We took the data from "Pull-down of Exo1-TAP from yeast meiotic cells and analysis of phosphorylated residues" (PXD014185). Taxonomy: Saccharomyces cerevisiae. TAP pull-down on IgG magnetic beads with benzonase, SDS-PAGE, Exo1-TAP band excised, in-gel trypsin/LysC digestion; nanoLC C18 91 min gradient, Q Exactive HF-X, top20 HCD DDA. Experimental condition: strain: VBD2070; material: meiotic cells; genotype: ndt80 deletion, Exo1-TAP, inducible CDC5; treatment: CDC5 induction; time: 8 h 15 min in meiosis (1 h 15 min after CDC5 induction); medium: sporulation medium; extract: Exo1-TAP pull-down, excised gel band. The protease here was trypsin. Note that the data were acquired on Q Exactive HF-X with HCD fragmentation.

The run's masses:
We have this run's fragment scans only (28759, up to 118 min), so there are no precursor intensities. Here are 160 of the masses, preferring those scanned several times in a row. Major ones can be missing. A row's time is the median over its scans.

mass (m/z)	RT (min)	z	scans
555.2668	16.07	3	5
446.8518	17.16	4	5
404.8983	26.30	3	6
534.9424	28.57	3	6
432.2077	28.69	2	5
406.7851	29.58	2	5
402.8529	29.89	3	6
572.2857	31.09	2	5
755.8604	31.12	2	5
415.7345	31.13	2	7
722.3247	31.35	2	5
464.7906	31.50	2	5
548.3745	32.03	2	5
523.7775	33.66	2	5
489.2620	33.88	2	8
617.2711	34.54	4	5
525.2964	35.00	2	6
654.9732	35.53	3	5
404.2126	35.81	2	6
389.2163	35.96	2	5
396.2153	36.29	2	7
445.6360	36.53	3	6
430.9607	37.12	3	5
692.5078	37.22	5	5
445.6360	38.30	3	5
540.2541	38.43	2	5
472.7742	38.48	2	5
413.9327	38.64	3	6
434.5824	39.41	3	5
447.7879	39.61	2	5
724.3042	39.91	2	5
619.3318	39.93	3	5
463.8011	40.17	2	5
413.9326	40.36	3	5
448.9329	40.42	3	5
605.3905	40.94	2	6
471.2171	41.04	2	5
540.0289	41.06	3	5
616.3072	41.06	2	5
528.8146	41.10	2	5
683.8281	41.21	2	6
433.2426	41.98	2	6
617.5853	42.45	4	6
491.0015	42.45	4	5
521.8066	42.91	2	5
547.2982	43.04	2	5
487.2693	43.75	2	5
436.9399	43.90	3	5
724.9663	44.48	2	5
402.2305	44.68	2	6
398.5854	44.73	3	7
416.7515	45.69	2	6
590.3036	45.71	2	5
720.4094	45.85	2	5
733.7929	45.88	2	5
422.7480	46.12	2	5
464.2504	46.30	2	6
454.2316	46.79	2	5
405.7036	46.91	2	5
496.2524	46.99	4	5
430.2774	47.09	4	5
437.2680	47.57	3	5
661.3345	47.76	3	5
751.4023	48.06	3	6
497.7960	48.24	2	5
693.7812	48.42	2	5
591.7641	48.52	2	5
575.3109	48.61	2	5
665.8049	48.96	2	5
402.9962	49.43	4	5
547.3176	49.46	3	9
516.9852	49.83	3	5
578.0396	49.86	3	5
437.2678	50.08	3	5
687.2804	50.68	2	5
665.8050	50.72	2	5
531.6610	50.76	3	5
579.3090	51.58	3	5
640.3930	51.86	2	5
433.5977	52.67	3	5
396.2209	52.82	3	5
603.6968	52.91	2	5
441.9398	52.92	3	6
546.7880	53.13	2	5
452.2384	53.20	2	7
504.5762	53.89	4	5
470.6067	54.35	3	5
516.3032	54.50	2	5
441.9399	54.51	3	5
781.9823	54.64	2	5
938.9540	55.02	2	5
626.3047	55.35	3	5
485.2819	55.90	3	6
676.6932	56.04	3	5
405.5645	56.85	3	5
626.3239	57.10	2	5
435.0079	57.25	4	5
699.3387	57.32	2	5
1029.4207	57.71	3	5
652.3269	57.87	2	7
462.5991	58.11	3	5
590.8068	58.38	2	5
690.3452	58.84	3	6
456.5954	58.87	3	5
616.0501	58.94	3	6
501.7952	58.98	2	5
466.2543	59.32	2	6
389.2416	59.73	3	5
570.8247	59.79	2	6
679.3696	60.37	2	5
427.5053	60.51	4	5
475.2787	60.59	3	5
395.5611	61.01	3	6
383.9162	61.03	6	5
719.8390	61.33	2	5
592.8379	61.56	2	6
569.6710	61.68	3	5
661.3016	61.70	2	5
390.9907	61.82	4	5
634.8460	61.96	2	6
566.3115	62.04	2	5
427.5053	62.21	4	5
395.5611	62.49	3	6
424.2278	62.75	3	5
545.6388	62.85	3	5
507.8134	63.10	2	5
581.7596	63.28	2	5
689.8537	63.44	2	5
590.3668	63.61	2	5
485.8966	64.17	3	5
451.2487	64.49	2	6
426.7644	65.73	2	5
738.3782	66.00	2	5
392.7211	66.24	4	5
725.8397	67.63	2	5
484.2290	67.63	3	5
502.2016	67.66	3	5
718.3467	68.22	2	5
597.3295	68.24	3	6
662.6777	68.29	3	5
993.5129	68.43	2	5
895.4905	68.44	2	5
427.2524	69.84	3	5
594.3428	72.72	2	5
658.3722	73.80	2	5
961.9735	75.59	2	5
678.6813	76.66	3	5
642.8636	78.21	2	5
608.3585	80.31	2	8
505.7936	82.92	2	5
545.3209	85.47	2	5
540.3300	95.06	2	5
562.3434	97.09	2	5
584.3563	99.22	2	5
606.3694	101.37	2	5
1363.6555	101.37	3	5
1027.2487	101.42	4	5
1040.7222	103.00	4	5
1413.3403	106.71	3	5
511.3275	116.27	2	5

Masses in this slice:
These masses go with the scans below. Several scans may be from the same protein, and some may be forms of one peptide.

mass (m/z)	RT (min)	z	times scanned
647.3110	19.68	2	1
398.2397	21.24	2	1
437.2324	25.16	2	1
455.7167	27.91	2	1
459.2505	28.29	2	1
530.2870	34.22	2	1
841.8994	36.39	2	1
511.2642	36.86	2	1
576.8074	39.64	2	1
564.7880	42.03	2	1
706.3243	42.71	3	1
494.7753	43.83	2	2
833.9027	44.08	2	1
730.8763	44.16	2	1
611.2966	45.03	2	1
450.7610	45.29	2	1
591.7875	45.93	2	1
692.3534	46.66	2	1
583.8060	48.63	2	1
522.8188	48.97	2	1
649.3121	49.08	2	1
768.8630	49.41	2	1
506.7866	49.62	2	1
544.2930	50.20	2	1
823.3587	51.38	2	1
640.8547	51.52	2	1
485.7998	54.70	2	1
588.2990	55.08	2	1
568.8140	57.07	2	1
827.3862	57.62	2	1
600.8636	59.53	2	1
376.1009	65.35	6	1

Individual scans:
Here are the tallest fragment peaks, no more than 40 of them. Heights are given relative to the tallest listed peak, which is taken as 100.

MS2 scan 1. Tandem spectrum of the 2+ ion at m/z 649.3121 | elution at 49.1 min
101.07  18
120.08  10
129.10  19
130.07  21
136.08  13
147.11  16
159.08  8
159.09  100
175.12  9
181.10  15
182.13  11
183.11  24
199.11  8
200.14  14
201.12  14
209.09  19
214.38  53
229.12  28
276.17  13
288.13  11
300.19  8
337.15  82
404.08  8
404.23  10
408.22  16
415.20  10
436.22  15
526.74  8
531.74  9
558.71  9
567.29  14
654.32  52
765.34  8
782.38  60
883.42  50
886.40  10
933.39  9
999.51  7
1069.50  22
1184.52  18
Leading candidate: IDWTQSYQTR, near certain
Protein: Protein virilizer (VIR1, P53185)
Peaks accounted for:
* 101.07 = imm. Q
* 136.08 = imm. Y
* 159.09 = imm. W
* 175.12 = y1
* 201.12 = a2
* 229.12 = b2
* 276.17 = y2
* 288.13 = internal WT
* 404.23 = y3
* 415.20 = b3
* 526.74 = y8-NH3^2+
* 567.29 = y4
* 654.32 = y5
* 765.34 = y6-NH3
* 782.38 = y6
* 883.42 = y7
* 1069.50 = y8
* 1184.52 = y9

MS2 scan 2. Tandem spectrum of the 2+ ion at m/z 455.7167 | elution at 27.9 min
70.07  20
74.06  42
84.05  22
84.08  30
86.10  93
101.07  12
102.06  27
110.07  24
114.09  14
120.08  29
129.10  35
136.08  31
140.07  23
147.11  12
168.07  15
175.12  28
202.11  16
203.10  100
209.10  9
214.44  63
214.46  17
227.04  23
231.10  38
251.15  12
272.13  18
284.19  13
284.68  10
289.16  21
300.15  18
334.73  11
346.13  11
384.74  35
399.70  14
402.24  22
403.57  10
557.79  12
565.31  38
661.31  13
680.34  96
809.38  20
Leading candidate: TEDYLNR, near certain
Protein: CCR4-Not complex 3'-5'-exoribonuclease subunit Ccr4 (CCR4, P31384)
Peaks accounted for:
* 74.06 = a1
* 84.05 = imm. E-H2O
* 86.10 = imm. L/I
* 102.06 = imm. E
* 136.08 = imm. Y
* 175.12 = y1
* 203.10 = a2
* 231.10 = b2
* 272.13 = y2-NH3
* 289.16 = y2
* 346.13 = b3
* 402.24 = y3
* 565.31 = y4
* 680.34 = y5
* 809.38 = y6

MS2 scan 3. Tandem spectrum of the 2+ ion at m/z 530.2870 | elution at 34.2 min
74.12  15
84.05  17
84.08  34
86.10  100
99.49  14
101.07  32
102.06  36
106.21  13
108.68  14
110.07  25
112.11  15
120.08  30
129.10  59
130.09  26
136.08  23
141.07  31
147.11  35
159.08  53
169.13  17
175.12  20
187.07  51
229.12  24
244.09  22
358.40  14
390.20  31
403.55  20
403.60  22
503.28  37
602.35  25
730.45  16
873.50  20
Leading candidate: GEGTLVINEK, near certain
Protein: Cleavage factor two protein 2 (CFT2, Q12102)
Peaks accounted for:
* 84.05 = imm. E-H2O
* 84.08 = imm. K-NH3
* 86.10 = imm. L/I
* 102.06 = imm. E
* 129.10 = y1-H2O
* 130.09 = y1-NH3
* 147.11 = y1
* 159.08 = a2
* 187.07 = b2
* 244.09 = b3
* 390.20 = y3
* 503.28 = y4
* 602.35 = y5
* 873.50 = y8

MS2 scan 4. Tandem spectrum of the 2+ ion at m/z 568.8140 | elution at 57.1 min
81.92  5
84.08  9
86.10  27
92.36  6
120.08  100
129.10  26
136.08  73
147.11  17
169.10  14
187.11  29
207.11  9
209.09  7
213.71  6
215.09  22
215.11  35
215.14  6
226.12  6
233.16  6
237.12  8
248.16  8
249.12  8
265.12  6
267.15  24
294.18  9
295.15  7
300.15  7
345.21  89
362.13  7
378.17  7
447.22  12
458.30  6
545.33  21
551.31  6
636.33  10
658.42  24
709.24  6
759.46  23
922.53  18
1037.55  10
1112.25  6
Leading candidate: VDYTISIPTK, near certain
Protein: Protein ROD1 (ROD1, Q02805)
Peaks accounted for:
* 84.08 = imm. K-NH3
* 86.10 = imm. L/I
* 129.10 = y1-H2O
* 136.08 = imm. Y
* 147.11 = y1
* 187.11 = a2
* 215.11 = b2
* 215.14 = internal TI
* 237.12 = internal YT-CO
* 248.16 = y2
* 265.12 = internal YT
* 345.21 = y3
* 378.17 = b3
* 458.30 = y4
* 545.33 = y5
* 658.42 = y6
* 759.46 = y7
* 922.53 = y8
* 1037.55 = y9

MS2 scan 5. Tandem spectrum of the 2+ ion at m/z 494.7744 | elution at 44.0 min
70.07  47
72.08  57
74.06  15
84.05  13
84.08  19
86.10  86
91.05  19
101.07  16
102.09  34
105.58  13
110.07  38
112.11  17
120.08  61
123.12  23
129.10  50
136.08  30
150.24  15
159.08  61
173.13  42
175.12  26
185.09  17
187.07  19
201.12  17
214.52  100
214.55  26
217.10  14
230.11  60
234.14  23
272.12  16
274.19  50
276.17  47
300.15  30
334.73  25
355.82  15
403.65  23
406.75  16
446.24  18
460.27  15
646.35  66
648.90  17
Leading candidate: TGALSIGDVR, near certain
Protein: Cleavage factor two protein 2 (CFT2, Q12102)
Peaks accounted for:
* 72.08 = imm. V
* 74.06 = a1
* 86.10 = imm. L/I
* 159.08 = b2
* 175.12 = y1
* 230.11 = b3
* 272.12 = internal GDV
* 274.19 = y2
* 446.24 = y4
* 646.35 = y6

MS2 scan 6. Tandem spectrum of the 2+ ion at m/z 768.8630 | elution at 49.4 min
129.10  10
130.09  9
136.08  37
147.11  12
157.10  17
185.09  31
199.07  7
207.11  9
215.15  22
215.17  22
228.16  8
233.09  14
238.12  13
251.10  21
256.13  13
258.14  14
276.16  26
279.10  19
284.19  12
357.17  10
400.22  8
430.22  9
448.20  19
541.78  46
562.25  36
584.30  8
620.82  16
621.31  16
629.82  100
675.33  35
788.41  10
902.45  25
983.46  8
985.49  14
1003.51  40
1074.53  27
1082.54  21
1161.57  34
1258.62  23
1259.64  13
Leading candidate: YDPSATNLINGDEK, near certain
Protein: Protein virilizer (VIR1, P53185)
Peaks accounted for:
* 129.10 = y1-H2O
* 130.09 = y1-NH3
* 136.08 = imm. Y
* 147.11 = y1
* 157.10 = internal PS-CO
* 185.09 = internal PS
* 238.12 = internal PSA-H2O
* 251.10 = a2
* 256.13 = internal PSA
* 258.14 = y2-H2O
* 276.16 = y2
* 279.10 = b2
* 357.17 = internal PSAT
* 448.20 = y4
* 562.25 = y5
* 584.30 = internal PSATNL
* 620.82 = y12-H2O^2+
* 621.31 = y12-NH3^2+
* 629.82 = y12^2+
* 675.33 = y6
* 788.41 = y7
* 902.45 = y8
* 985.49 = y9-H2O
* 1003.51 = y9
* 1074.53 = y10
* 1161.57 = y11
* 1258.62 = y12

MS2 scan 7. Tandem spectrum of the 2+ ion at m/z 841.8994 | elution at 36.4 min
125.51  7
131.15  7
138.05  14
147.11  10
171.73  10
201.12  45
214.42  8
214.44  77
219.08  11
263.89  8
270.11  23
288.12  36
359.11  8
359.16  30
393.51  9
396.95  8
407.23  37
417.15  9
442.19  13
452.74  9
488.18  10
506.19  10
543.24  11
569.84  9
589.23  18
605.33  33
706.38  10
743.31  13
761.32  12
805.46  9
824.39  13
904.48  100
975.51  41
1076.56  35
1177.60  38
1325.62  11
Leading candidate: ATDAM(ox)TTAPTTPTPYK, near certain
Protein: a variant or close relative of Protein virilizer (VIR1, P53185)
Peaks accounted for:
* 147.11 = y1
* 219.08 = internal AM(ox)
* 270.11 = b3-H2O
* 288.12 = b3
* 359.16 = b4
* 407.23 = y3
* 442.19 = b5-CH4SO
* 452.74 = y8^2+
* 488.18 = b5-H2O
* 506.19 = b5
* 589.23 = b6-H2O
* 605.33 = y5
* 706.38 = y6
* 761.32 = b8-H2O
* 904.48 = y8
* 975.51 = y9
* 1076.56 = y10
* 1177.60 = y11

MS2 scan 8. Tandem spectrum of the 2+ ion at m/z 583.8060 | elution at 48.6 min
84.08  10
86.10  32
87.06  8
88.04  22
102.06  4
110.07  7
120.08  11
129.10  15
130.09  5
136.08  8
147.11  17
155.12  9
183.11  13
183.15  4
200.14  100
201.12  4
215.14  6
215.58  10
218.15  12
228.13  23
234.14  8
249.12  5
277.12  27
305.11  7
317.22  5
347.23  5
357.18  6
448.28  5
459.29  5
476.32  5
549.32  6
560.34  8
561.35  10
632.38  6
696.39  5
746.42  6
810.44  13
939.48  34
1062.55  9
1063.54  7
Leading candidate: NIENFTTLSK, near certain
Protein: Protein virilizer (VIR1, P53185)
Peaks accounted for:
* 84.08 = imm. K-NH3
* 86.10 = imm. L/I
* 87.06 = a1
* 102.06 = imm. E
* 120.08 = imm. F
* 129.10 = y1-H2O
* 130.09 = y1-NH3
* 147.11 = y1
* 183.11 = internal LS-H2O
* 200.14 = a2
* 201.12 = internal LS
* 215.14 = internal TL
* 228.13 = b2
* 234.14 = y2
* 249.12 = internal FT
* 347.23 = y3
* 357.18 = b3
* 448.28 = y4
* 549.32 = y5
* 696.39 = y6
* 810.44 = y7
* 939.48 = y8

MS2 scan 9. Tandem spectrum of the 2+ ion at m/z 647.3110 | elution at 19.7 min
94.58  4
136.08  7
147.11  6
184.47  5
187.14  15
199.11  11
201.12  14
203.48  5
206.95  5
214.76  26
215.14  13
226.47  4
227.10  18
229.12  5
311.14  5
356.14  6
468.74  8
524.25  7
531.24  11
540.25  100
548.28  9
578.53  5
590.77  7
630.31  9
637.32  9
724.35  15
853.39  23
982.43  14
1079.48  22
Leading candidate: LTPEESSSSTQK, near certain
Protein: a variant or close relative of Dual specificity protein kinase YAK1 (YAK1, P14680)
Peaks accounted for:
* 147.11 = y1
* 187.14 = a2
* 199.11 = internal TP
* 215.14 = b2
* 227.10 = internal PE
* 356.14 = internal PEE
* 531.24 = y10-H2O^2+
* 540.25 = y10^2+
* 590.77 = y11^2+
* 637.32 = y6
* 724.35 = y7
* 853.39 = y8
* 982.43 = y9
* 1079.48 = y10

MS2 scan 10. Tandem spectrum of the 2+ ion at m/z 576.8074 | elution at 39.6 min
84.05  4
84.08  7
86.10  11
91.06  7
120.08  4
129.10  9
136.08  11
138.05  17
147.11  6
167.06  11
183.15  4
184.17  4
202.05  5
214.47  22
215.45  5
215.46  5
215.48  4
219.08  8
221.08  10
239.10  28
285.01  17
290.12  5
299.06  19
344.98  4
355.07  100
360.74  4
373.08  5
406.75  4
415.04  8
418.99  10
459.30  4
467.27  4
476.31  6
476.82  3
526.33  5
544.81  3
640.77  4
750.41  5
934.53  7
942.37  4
Leading candidate: AM(ox)ALYQGAALK, very likely
Protein: ERAD-associated E3 ubiquitin-protein ligase component HRD3 (HRD3, Q05787)
Peaks accounted for:
* 84.05 = imm. Q-NH3
* 84.08 = imm. K-NH3
* 86.10 = imm. L/I
* 129.10 = y1-H2O
* 136.08 = imm. Y
* 147.11 = y1
* 219.08 = b2
* 290.12 = b3
* 459.30 = y5
* 544.81 = precursor-CH4SO^2+
* 750.41 = y7
* 934.53 = y9

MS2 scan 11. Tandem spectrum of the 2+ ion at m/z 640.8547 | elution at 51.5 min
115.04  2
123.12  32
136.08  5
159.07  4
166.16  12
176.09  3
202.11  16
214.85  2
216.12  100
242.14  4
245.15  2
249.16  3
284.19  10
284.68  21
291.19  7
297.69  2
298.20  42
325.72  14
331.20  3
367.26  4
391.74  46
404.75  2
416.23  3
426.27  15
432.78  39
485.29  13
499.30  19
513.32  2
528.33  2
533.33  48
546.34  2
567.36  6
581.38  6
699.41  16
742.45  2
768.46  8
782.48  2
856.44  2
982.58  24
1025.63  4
Leading candidate: ISHFPNLIDPK, toss-up
Protein: Protein virilizer (VIR1, P53185), if the peptide is right
Peaks accounted for:
* 699.41 = y6

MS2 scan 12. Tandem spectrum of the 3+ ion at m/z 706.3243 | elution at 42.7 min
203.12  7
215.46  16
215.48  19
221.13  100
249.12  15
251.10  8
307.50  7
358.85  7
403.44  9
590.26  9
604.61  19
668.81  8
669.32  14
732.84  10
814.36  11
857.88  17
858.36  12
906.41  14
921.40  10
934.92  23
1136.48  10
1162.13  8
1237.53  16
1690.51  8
Leading candidate: TFGPSYQVTSQHDNSFSSK, near certain
Protein: Protein ROD1 (ROD1, Q02805)
Peaks accounted for:
* 221.13 = a2
* 249.12 = b2
* 251.10 = internal SY
* 604.61 = y16^3+
* 668.81 = y12^2+
* 669.32 = y6
* 732.84 = y13^2+
* 814.36 = y14^2+
* 857.88 = y15^2+
* 906.41 = y16^2+
* 921.40 = y8
* 934.92 = y17^2+
* 1136.48 = y10
* 1237.53 = y11

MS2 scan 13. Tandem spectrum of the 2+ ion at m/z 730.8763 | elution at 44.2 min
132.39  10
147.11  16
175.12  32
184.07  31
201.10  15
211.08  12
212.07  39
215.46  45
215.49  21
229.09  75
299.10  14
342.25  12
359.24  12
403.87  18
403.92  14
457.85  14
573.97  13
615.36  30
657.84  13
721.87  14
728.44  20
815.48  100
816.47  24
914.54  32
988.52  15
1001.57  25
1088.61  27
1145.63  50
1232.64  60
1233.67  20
Leading candidate: NNSGSSVSLQQLAR, near certain
Protein: Protein ROD1 (ROD1, Q02805)
Peaks accounted for:
* 175.12 = y1
* 201.10 = a2
* 211.08 = b2-H2O
* 212.07 = b2-NH3
* 229.09 = b2
* 299.10 = b3-NH3
* 359.24 = y3
* 615.36 = y5
* 721.87 = precursor-H2O^2+
* 728.44 = y6
* 815.48 = y7
* 914.54 = y8
* 1001.57 = y9
* 1088.61 = y10
* 1145.63 = y11
* 1232.64 = y12

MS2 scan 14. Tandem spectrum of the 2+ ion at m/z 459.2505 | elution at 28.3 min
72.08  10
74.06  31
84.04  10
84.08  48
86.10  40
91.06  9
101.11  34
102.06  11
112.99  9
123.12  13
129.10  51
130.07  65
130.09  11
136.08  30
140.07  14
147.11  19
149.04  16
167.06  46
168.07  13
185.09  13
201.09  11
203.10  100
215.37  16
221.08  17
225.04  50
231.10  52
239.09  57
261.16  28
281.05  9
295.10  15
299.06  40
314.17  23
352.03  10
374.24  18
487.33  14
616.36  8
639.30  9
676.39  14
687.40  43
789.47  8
Leading candidate: TEAEILNK, near certain
Protein: ATP-dependent helicase NAM7 (NAM7, P30771)
Peaks accounted for:
* 74.06 = a1
* 84.04 = imm. E-H2O
* 84.08 = imm. K-NH3
* 86.10 = imm. L/I
* 101.11 = imm. K
* 102.06 = imm. E
* 129.10 = y1-H2O
* 130.09 = y1-NH3
* 147.11 = y1
* 203.10 = a2
* 231.10 = b2
* 261.16 = y2
* 314.17 = internal AEI
* 374.24 = y3
* 487.33 = y4
* 616.36 = y5
* 687.40 = y6

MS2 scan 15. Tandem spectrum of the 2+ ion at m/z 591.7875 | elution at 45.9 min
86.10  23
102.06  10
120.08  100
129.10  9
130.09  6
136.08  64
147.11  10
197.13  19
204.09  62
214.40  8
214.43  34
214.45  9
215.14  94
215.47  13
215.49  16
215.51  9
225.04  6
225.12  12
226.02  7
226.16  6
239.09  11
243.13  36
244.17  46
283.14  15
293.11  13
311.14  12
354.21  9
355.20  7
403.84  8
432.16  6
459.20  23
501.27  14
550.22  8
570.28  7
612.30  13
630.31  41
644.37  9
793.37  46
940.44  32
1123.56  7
Leading candidate: ELFYEEQPK, near certain
Protein: Protein virilizer (VIR1, P53185)
Peaks accounted for:
* 86.10 = imm. L/I
* 102.06 = a1
* 120.08 = imm. F
* 129.10 = y1-H2O
* 130.09 = y1-NH3
* 136.08 = imm. Y
* 147.11 = y1
* 215.14 = a2
* 225.12 = b2-H2O
* 226.16 = y2-H2O
* 243.13 = b2
* 244.17 = y2
* 283.14 = internal FY-CO
* 293.11 = internal YE
* 311.14 = internal FY
* 354.21 = y3-H2O
* 355.20 = y3-NH3
* 501.27 = y4
* 550.22 = internal YEEQ
* 612.30 = y5-H2O
* 630.31 = y5
* 793.37 = y6
* 940.44 = y7

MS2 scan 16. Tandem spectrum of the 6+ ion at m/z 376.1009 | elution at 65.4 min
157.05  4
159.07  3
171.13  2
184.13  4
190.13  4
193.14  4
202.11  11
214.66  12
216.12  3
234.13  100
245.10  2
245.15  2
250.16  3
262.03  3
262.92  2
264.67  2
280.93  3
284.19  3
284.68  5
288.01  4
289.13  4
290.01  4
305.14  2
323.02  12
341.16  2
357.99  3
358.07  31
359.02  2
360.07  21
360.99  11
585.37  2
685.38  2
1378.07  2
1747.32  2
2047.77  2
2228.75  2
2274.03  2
Leading candidate: no reliable match

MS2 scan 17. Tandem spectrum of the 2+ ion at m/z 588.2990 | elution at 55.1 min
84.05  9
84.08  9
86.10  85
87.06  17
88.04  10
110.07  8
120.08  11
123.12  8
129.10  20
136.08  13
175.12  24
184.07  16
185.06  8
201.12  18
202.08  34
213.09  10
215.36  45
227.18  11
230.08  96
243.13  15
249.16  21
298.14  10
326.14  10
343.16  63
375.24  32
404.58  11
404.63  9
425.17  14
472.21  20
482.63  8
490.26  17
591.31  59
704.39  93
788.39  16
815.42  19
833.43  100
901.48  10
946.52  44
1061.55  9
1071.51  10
Leading candidate: NDLELTDLSR, near certain
Protein: Protein ROD1 (ROD1, Q02805)
Peaks accounted for:
* 84.05 = imm. E-H2O
* 86.10 = imm. L/I
* 87.06 = a1
* 88.04 = imm. D
* 175.12 = y1
* 201.12 = internal LS
* 202.08 = a2
* 230.08 = b2
* 243.13 = internal LE
* 326.14 = b3-NH3
* 343.16 = b3
* 375.24 = y3
* 472.21 = b4
* 490.26 = y4
* 591.31 = y5
* 704.39 = y6
* 815.42 = y7-H2O
* 833.43 = y7
* 946.52 = y8
* 1061.55 = y9

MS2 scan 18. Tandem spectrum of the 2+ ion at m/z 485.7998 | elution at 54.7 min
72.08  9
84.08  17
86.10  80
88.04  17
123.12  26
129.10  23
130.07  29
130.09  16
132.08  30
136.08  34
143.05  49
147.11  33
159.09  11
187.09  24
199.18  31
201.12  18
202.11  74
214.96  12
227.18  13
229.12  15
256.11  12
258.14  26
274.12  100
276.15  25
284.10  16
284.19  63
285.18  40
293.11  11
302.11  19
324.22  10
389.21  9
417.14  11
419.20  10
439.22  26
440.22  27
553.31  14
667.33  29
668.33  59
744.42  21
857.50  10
Leading candidate: ILELLNQK, near certain
Protein: Dual specificity protein kinase YAK1 (YAK1, P14680)
Peaks accounted for:
* 84.08 = imm. K-NH3
* 86.10 = imm. L/I
* 129.10 = y1-H2O
* 130.09 = y1-NH3
* 147.11 = y1
* 199.18 = a2
* 227.18 = b2
* 258.14 = y2-NH3
* 389.21 = y3
* 744.42 = y6
* 857.50 = y7

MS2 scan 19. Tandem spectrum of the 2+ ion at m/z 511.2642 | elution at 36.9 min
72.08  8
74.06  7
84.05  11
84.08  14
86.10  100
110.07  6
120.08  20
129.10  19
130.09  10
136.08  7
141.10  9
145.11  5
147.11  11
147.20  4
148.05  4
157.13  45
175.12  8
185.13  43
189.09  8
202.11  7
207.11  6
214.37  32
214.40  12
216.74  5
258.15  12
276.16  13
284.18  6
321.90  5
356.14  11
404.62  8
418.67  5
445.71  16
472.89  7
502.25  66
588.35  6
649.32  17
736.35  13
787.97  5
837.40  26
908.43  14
Leading candidate: LATSFPEEK, near certain
Protein: ERAD-associated E3 ubiquitin-protein ligase component HRD3 (HRD3, Q05787)
Peaks accounted for:
* 74.06 = imm. T
* 84.05 = imm. E-H2O
* 84.08 = imm. K-NH3
* 86.10 = imm. L/I
* 120.08 = imm. F
* 129.10 = y1-H2O
* 130.09 = y1-NH3
* 147.11 = y1
* 157.13 = a2
* 185.13 = b2
* 189.09 = internal TS
* 258.15 = y2-H2O
* 276.16 = y2
* 356.14 = internal PEE
* 445.71 = y8-H2O^2+
* 502.25 = y4
* 649.32 = y5
* 736.35 = y6
* 837.40 = y7
* 908.43 = y8

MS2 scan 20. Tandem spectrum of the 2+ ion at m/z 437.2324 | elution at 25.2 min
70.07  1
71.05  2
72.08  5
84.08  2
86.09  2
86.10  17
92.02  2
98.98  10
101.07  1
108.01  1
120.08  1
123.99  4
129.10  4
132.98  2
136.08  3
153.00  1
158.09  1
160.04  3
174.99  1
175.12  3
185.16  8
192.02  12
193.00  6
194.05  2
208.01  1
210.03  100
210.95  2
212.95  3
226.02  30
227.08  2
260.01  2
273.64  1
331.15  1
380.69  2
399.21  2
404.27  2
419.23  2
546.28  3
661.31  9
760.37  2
Leading candidate: IVDFHSR, very likely
Protein: Dipeptidyl aminopeptidase B (DAP2, P18962)
Peaks accounted for:
* 72.08 = imm. V
* 86.10 = imm. L/I
* 120.08 = imm. F
* 158.09 = y1-NH3
* 175.12 = y1
* 185.16 = a2
* 273.64 = y4^2+
* 331.15 = y5^2+
* 380.69 = y6^2+
* 399.21 = y3
* 546.28 = y4
* 661.31 = y5
* 760.37 = y6

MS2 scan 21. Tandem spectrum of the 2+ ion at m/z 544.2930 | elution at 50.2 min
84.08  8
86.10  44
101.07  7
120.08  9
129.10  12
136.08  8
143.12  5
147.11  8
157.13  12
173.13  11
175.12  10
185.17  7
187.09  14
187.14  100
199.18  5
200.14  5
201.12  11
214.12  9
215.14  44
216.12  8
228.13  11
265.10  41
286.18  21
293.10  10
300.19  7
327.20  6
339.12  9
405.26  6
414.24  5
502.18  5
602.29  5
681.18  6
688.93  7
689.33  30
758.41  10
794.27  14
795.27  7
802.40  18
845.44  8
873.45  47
Leading candidate: TLAISYYTR, near certain
Protein: ERAD-associated E3 ubiquitin-protein ligase component HRD3 (HRD3, Q05787)
Peaks accounted for:
* 86.10 = imm. L/I
* 136.08 = imm. Y
* 173.13 = internal IS-CO
* 175.12 = y1
* 187.14 = a2
* 201.12 = internal IS
* 215.14 = b2
* 286.18 = b3
* 602.29 = y4
* 689.33 = y5
* 802.40 = y6
* 873.45 = y7

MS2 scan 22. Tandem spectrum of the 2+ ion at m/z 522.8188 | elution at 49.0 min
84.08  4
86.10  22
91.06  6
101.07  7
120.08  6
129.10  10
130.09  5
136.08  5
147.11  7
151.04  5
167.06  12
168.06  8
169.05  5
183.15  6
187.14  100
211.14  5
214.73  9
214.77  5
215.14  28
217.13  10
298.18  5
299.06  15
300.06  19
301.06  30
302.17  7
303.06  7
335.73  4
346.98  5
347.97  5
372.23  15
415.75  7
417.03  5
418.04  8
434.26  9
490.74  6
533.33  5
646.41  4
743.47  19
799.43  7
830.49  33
Leading candidate: TISPLVSVTK, near certain
Protein: Dual specificity protein kinase YAK1 (YAK1, P14680)
Peaks accounted for:
* 84.08 = imm. K-NH3
* 86.10 = imm. L/I
* 129.10 = y1-H2O
* 130.09 = y1-NH3
* 147.11 = y1
* 183.15 = internal PL-CO
* 187.14 = a2
* 211.14 = internal PL
* 215.14 = b2
* 298.18 = internal ISP
* 302.17 = b3
* 372.23 = y7^2+
* 415.75 = y8^2+
* 434.26 = y4
* 533.33 = y5
* 646.41 = y6
* 743.47 = y7
* 830.49 = y8

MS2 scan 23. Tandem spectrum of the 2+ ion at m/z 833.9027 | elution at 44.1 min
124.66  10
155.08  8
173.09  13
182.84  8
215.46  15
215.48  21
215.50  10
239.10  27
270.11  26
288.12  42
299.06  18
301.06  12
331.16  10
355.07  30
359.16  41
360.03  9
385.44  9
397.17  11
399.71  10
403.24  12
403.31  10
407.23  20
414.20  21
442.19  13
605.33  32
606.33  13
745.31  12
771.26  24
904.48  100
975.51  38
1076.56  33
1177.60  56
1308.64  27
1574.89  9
Relative to scan 7, this peptide measures about 15.99 Da lighter. The peaks in common include that scan's b3, b4, y3, y5, y8, y9, y10 and y11.
Leading candidate: ATDAMTTAPTTPTPYK, near certain
Protein: a variant or close relative of Protein virilizer (VIR1, P53185)
Peaks accounted for:
* 155.08 = b2-H2O
* 173.09 = b2
* 270.11 = b3-H2O
* 288.12 = b3
* 331.16 = a4
* 359.16 = b4
* 407.23 = y3
* 605.33 = y5
* 745.31 = b8-H2O
* 904.48 = y8
* 975.51 = y9
* 1076.56 = y10
* 1177.60 = y11
* 1308.64 = y12

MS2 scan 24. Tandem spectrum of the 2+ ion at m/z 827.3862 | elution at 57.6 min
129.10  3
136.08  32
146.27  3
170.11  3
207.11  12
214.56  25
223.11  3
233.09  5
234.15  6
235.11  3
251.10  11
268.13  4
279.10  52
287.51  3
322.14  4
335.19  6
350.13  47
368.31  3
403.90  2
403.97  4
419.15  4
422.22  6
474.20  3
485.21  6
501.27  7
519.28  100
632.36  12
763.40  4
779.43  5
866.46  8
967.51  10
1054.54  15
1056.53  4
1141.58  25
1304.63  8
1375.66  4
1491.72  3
Leading candidate: YDAYSSTSFIPSTSK, near certain
Protein: a variant or close relative of Protein virilizer (VIR1, P53185)
Peaks accounted for:
* 129.10 = y1-H2O
* 136.08 = imm. Y
* 207.11 = internal AY-CO
* 234.15 = y2
* 235.11 = internal AY
* 251.10 = a2
* 279.10 = b2
* 322.14 = a3
* 335.19 = y3
* 350.13 = b3
* 422.22 = y4
* 501.27 = y5-H2O
* 519.28 = y5
* 632.36 = y6
* 779.43 = y7
* 866.46 = y8
* 967.51 = y9
* 1054.54 = y10
* 1141.58 = y11
* 1304.63 = y12
* 1375.66 = y13

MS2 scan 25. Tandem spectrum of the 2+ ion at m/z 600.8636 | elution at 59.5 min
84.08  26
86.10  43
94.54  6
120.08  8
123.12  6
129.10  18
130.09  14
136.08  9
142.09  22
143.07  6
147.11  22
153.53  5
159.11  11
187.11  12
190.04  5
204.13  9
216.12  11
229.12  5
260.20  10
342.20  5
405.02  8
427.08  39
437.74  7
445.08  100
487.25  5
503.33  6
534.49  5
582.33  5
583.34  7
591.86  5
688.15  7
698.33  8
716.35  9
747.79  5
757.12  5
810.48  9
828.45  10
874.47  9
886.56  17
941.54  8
Leading candidate: KDDKVIELLK, likely
Protein: Transcription initiation factor IIE subunit beta (TFA2, P36145), if the peptide is right
Peaks accounted for:
* 84.08 = imm. K-NH3
* 86.10 = imm. L/I
* 129.10 = y1-H2O
* 130.09 = y1-NH3
* 147.11 = y1
* 260.20 = y2
* 342.20 = internal VIE
* 487.25 = b4
* 591.86 = precursor-H2O^2+
* 828.45 = b7
* 941.54 = b8

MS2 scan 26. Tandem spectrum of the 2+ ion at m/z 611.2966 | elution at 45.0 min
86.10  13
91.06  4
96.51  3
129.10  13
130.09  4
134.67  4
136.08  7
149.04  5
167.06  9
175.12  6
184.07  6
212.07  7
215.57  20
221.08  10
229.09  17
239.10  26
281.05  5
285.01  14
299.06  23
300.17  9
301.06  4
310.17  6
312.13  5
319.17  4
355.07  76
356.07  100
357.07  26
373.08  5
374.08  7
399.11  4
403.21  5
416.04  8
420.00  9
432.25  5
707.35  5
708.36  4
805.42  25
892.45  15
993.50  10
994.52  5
Leading candidate: NNTSPFEIGSR, near certain
Protein: Cleavage factor two protein 2 (CFT2, Q12102)
Peaks accounted for:
* 86.10 = imm. L/I
* 175.12 = y1
* 212.07 = b2-NH3
* 229.09 = b2
* 312.13 = b3-H2O
* 319.17 = y3
* 403.21 = y7^2+
* 432.25 = y4
* 708.36 = y6
* 805.42 = y7
* 892.45 = y8
* 993.50 = y9

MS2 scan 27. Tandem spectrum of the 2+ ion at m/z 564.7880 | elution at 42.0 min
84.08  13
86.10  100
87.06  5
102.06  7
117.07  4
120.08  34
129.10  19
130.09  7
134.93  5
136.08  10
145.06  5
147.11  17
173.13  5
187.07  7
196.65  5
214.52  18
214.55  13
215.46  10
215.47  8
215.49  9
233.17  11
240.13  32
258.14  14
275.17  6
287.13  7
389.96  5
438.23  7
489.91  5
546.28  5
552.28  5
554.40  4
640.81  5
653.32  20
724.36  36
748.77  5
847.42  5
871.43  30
Leading candidate: GSLFATNYQK, near certain
Protein: Citrate synthase 3, mitochondrial (CIT3, P43635)
Peaks accounted for:
* 84.08 = imm. K-NH3
* 86.10 = imm. L/I
* 87.06 = imm. N
* 117.07 = a2
* 120.08 = imm. F
* 129.10 = y1-H2O
* 130.09 = y1-NH3
* 136.08 = imm. Y
* 145.06 = b2
* 147.11 = y1
* 240.13 = b3-H2O
* 258.14 = b3
* 275.17 = y2
* 287.13 = internal ATN
* 438.23 = y3
* 552.28 = y4
* 653.32 = y5
* 724.36 = y6
* 871.43 = y7

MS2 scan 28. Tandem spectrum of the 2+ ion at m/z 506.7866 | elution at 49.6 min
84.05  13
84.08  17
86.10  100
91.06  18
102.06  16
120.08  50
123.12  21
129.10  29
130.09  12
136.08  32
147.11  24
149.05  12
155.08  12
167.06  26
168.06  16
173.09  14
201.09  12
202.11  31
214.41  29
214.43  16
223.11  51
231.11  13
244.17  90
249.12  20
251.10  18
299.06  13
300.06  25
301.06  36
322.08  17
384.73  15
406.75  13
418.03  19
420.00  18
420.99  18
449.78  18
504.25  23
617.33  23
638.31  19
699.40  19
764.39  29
Leading candidate: EALENVIPK, near certain
Protein: Citrate synthase 3, mitochondrial (CIT3, P43635)
Peaks accounted for:
* 84.05 = imm. E-H2O
* 84.08 = imm. K-NH3
* 86.10 = imm. L/I
* 102.06 = a1
* 129.10 = y1-H2O
* 130.09 = y1-NH3
* 147.11 = y1
* 173.09 = a2
* 201.09 = b2
* 244.17 = y2
* 406.75 = y7^2+
* 638.31 = b6-H2O
* 699.40 = y6

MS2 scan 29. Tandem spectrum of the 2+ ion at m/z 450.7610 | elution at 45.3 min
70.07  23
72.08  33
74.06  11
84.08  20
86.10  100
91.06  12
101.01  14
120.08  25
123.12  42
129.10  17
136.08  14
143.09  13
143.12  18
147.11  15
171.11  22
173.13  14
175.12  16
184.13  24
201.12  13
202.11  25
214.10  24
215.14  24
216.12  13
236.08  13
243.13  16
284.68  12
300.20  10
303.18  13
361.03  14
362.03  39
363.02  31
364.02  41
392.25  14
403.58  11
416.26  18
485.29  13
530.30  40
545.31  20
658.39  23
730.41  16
Leading candidate: ELLEIQR, very likely
Protein: Exocyst complex component SEC3 (SEC3, P33332)
Peaks accounted for:
* 86.10 = imm. L/I
* 175.12 = y1
* 215.14 = a2
* 243.13 = b2
* 303.18 = y2
* 416.26 = y3
* 545.31 = y4
* 658.39 = y5

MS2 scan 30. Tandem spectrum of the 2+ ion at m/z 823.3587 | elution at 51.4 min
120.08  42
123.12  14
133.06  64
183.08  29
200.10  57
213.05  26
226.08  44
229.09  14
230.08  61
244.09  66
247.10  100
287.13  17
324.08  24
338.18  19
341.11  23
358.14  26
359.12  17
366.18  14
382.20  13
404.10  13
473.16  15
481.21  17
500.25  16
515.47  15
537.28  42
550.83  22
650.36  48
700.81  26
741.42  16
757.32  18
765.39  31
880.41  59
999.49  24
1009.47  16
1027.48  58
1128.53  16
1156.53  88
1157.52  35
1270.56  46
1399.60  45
Leading candidate: AQSIHIDDFENENN, near certain
Protein: Protein virilizer (VIR1, P53185)
Peaks accounted for:
* 120.08 = imm. F
* 133.06 = y1
* 183.08 = b2-NH3
* 200.10 = b2
* 226.08 = internal EN-H2O
* 229.09 = y2-H2O
* 230.08 = y2-NH3
* 244.09 = internal EN
* 247.10 = y2
* 287.13 = b3
* 338.18 = internal SIH
* 358.14 = y3-H2O
* 359.12 = y3-NH3
* 366.18 = internal HID
* 382.20 = b4-H2O
* 473.16 = y4-NH3
* 537.28 = b5
* 650.36 = b6
* 765.39 = b7
* 880.41 = b8
* 999.49 = a9
* 1009.47 = b9-H2O
* 1027.48 = b9
* 1128.53 = a10
* 1156.53 = b10
* 1270.56 = b11
* 1399.60 = b12

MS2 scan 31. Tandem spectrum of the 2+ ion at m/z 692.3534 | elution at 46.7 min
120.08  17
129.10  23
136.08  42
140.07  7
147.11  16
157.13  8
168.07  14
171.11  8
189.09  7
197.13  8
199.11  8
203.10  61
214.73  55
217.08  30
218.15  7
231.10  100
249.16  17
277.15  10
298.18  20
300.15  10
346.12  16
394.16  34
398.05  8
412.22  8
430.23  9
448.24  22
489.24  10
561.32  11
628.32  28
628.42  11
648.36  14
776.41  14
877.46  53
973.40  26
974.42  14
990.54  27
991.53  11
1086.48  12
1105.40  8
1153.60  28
Leading candidate: TEYLTQSITEAK, near certain
Protein: Dual specificity protein kinase YAK1 (YAK1, P14680)
Peaks accounted for:
* 129.10 = y1-H2O
* 136.08 = imm. Y
* 147.11 = y1
* 203.10 = a2
* 218.15 = y2
* 231.10 = b2
* 249.16 = internal YL-CO
* 277.15 = internal YL
* 394.16 = b3
* 430.23 = y4-H2O
* 448.24 = y4
* 489.24 = b4-H2O
* 561.32 = y5
* 648.36 = y6
* 776.41 = y7
* 877.46 = y8
* 990.54 = y9
* 1153.60 = y10

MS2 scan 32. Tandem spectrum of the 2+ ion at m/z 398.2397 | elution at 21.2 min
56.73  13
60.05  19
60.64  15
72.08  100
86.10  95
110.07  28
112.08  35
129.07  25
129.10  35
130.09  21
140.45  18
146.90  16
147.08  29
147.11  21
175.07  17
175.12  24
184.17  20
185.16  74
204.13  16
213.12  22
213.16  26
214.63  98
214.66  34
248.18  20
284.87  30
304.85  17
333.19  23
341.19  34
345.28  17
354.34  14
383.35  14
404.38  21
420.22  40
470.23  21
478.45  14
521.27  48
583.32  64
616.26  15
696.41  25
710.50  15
Leading candidate: VLLEHGK, near certain
Protein: Citrate synthase 3, mitochondrial (CIT3, P43635)
Peaks accounted for:
* 72.08 = imm. V
* 86.10 = imm. L/I
* 110.07 = imm. H
* 129.10 = y1-H2O
* 130.09 = y1-NH3
* 147.11 = y1
* 185.16 = a2
* 204.13 = y2
* 213.16 = b2
* 341.19 = y3
* 470.23 = y4
* 583.32 = y5
* 696.41 = y6

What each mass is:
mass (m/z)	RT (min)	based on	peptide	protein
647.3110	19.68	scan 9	LTPEESSSSTQK	a variant or close relative of YAK1
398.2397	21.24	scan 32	VLLEHGK	CIT3
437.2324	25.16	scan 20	IVDFHSR	DAP2
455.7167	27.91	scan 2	TEDYLNR	CCR4
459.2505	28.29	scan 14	TEAEILNK	NAM7
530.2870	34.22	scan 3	GEGTLVINEK	CFT2
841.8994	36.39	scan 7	ATDAM(ox)TTAPTTPTPYK	a variant or close relative of VIR1
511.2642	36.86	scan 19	LATSFPEEK	HRD3
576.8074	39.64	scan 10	AM(ox)ALYQGAALK	HRD3
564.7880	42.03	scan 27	GSLFATNYQK	CIT3
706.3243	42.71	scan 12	TFGPSYQVTSQHDNSFSSK	ROD1
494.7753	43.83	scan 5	TGALSIGDVR	CFT2
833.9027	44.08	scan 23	ATDAMTTAPTTPTPYK	a variant or close relative of VIR1
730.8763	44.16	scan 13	NNSGSSVSLQQLAR	ROD1
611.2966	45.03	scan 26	NNTSPFEIGSR	CFT2
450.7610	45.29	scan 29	ELLEIQR	SEC3
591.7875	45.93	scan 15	ELFYEEQPK	VIR1
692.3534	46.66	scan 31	TEYLTQSITEAK	YAK1
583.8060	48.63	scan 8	NIENFTTLSK	VIR1
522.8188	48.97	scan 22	TISPLVSVTK	YAK1
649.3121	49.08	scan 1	IDWTQSYQTR	VIR1
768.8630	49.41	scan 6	YDPSATNLINGDEK	VIR1
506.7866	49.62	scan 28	EALENVIPK	CIT3
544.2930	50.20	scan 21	TLAISYYTR	HRD3
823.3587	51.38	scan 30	AQSIHIDDFENENN	VIR1
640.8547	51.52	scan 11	ISHFPNLIDPK (uncertain)	VIR1, if the peptide is right
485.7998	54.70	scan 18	ILELLNQK	YAK1
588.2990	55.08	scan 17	NDLELTDLSR	ROD1
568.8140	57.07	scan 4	VDYTISIPTK	ROD1
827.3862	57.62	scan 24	YDAYSSTSFIPSTSK	a variant or close relative of VIR1
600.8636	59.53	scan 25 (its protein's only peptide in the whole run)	KDDKVIELLK (uncertain)	TFA2, if the peptide is right (rests on one peptide)
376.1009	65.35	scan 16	no label	-

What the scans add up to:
- Scans 1, 6, 7, 8, 15, 23, 24 and 30: 7 peptides of Protein virilizer (VIR1, P53185) or of its close relatives. Scan 11 may belong here too.
- Scans 3, 5 and 26: 3 peptides of Cleavage factor two protein 2 (CFT2, Q12102). These scans cover residues 312-322, 787-796 and 815-824 of its 859 residues.
- Scans 4, 12, 13 and 17: 4 peptides of Protein ROD1 (ROD1, Q02805). These scans cover residues 236-245, 412-430, 629-638 and 718-731 of its 837 residues.
- Scans 9, 18, 22 and 31: 4 peptides of Dual specificity protein kinase YAK1 (YAK1, P14680) or of its close relatives.
- Scans 10, 19 and 21: 3 peptides of ERAD-associated E3 ubiquitin-protein ligase component HRD3 (HRD3, Q05787). These scans cover residues 457-465, 581-589 and 615-625 of its 833 residues.
- Scans 27, 28 and 32: 3 peptides of Citrate synthase 3, mitochondrial (CIT3, P43635). These scans cover residues 31-39, 176-185 and 404-410 of its 486 residues.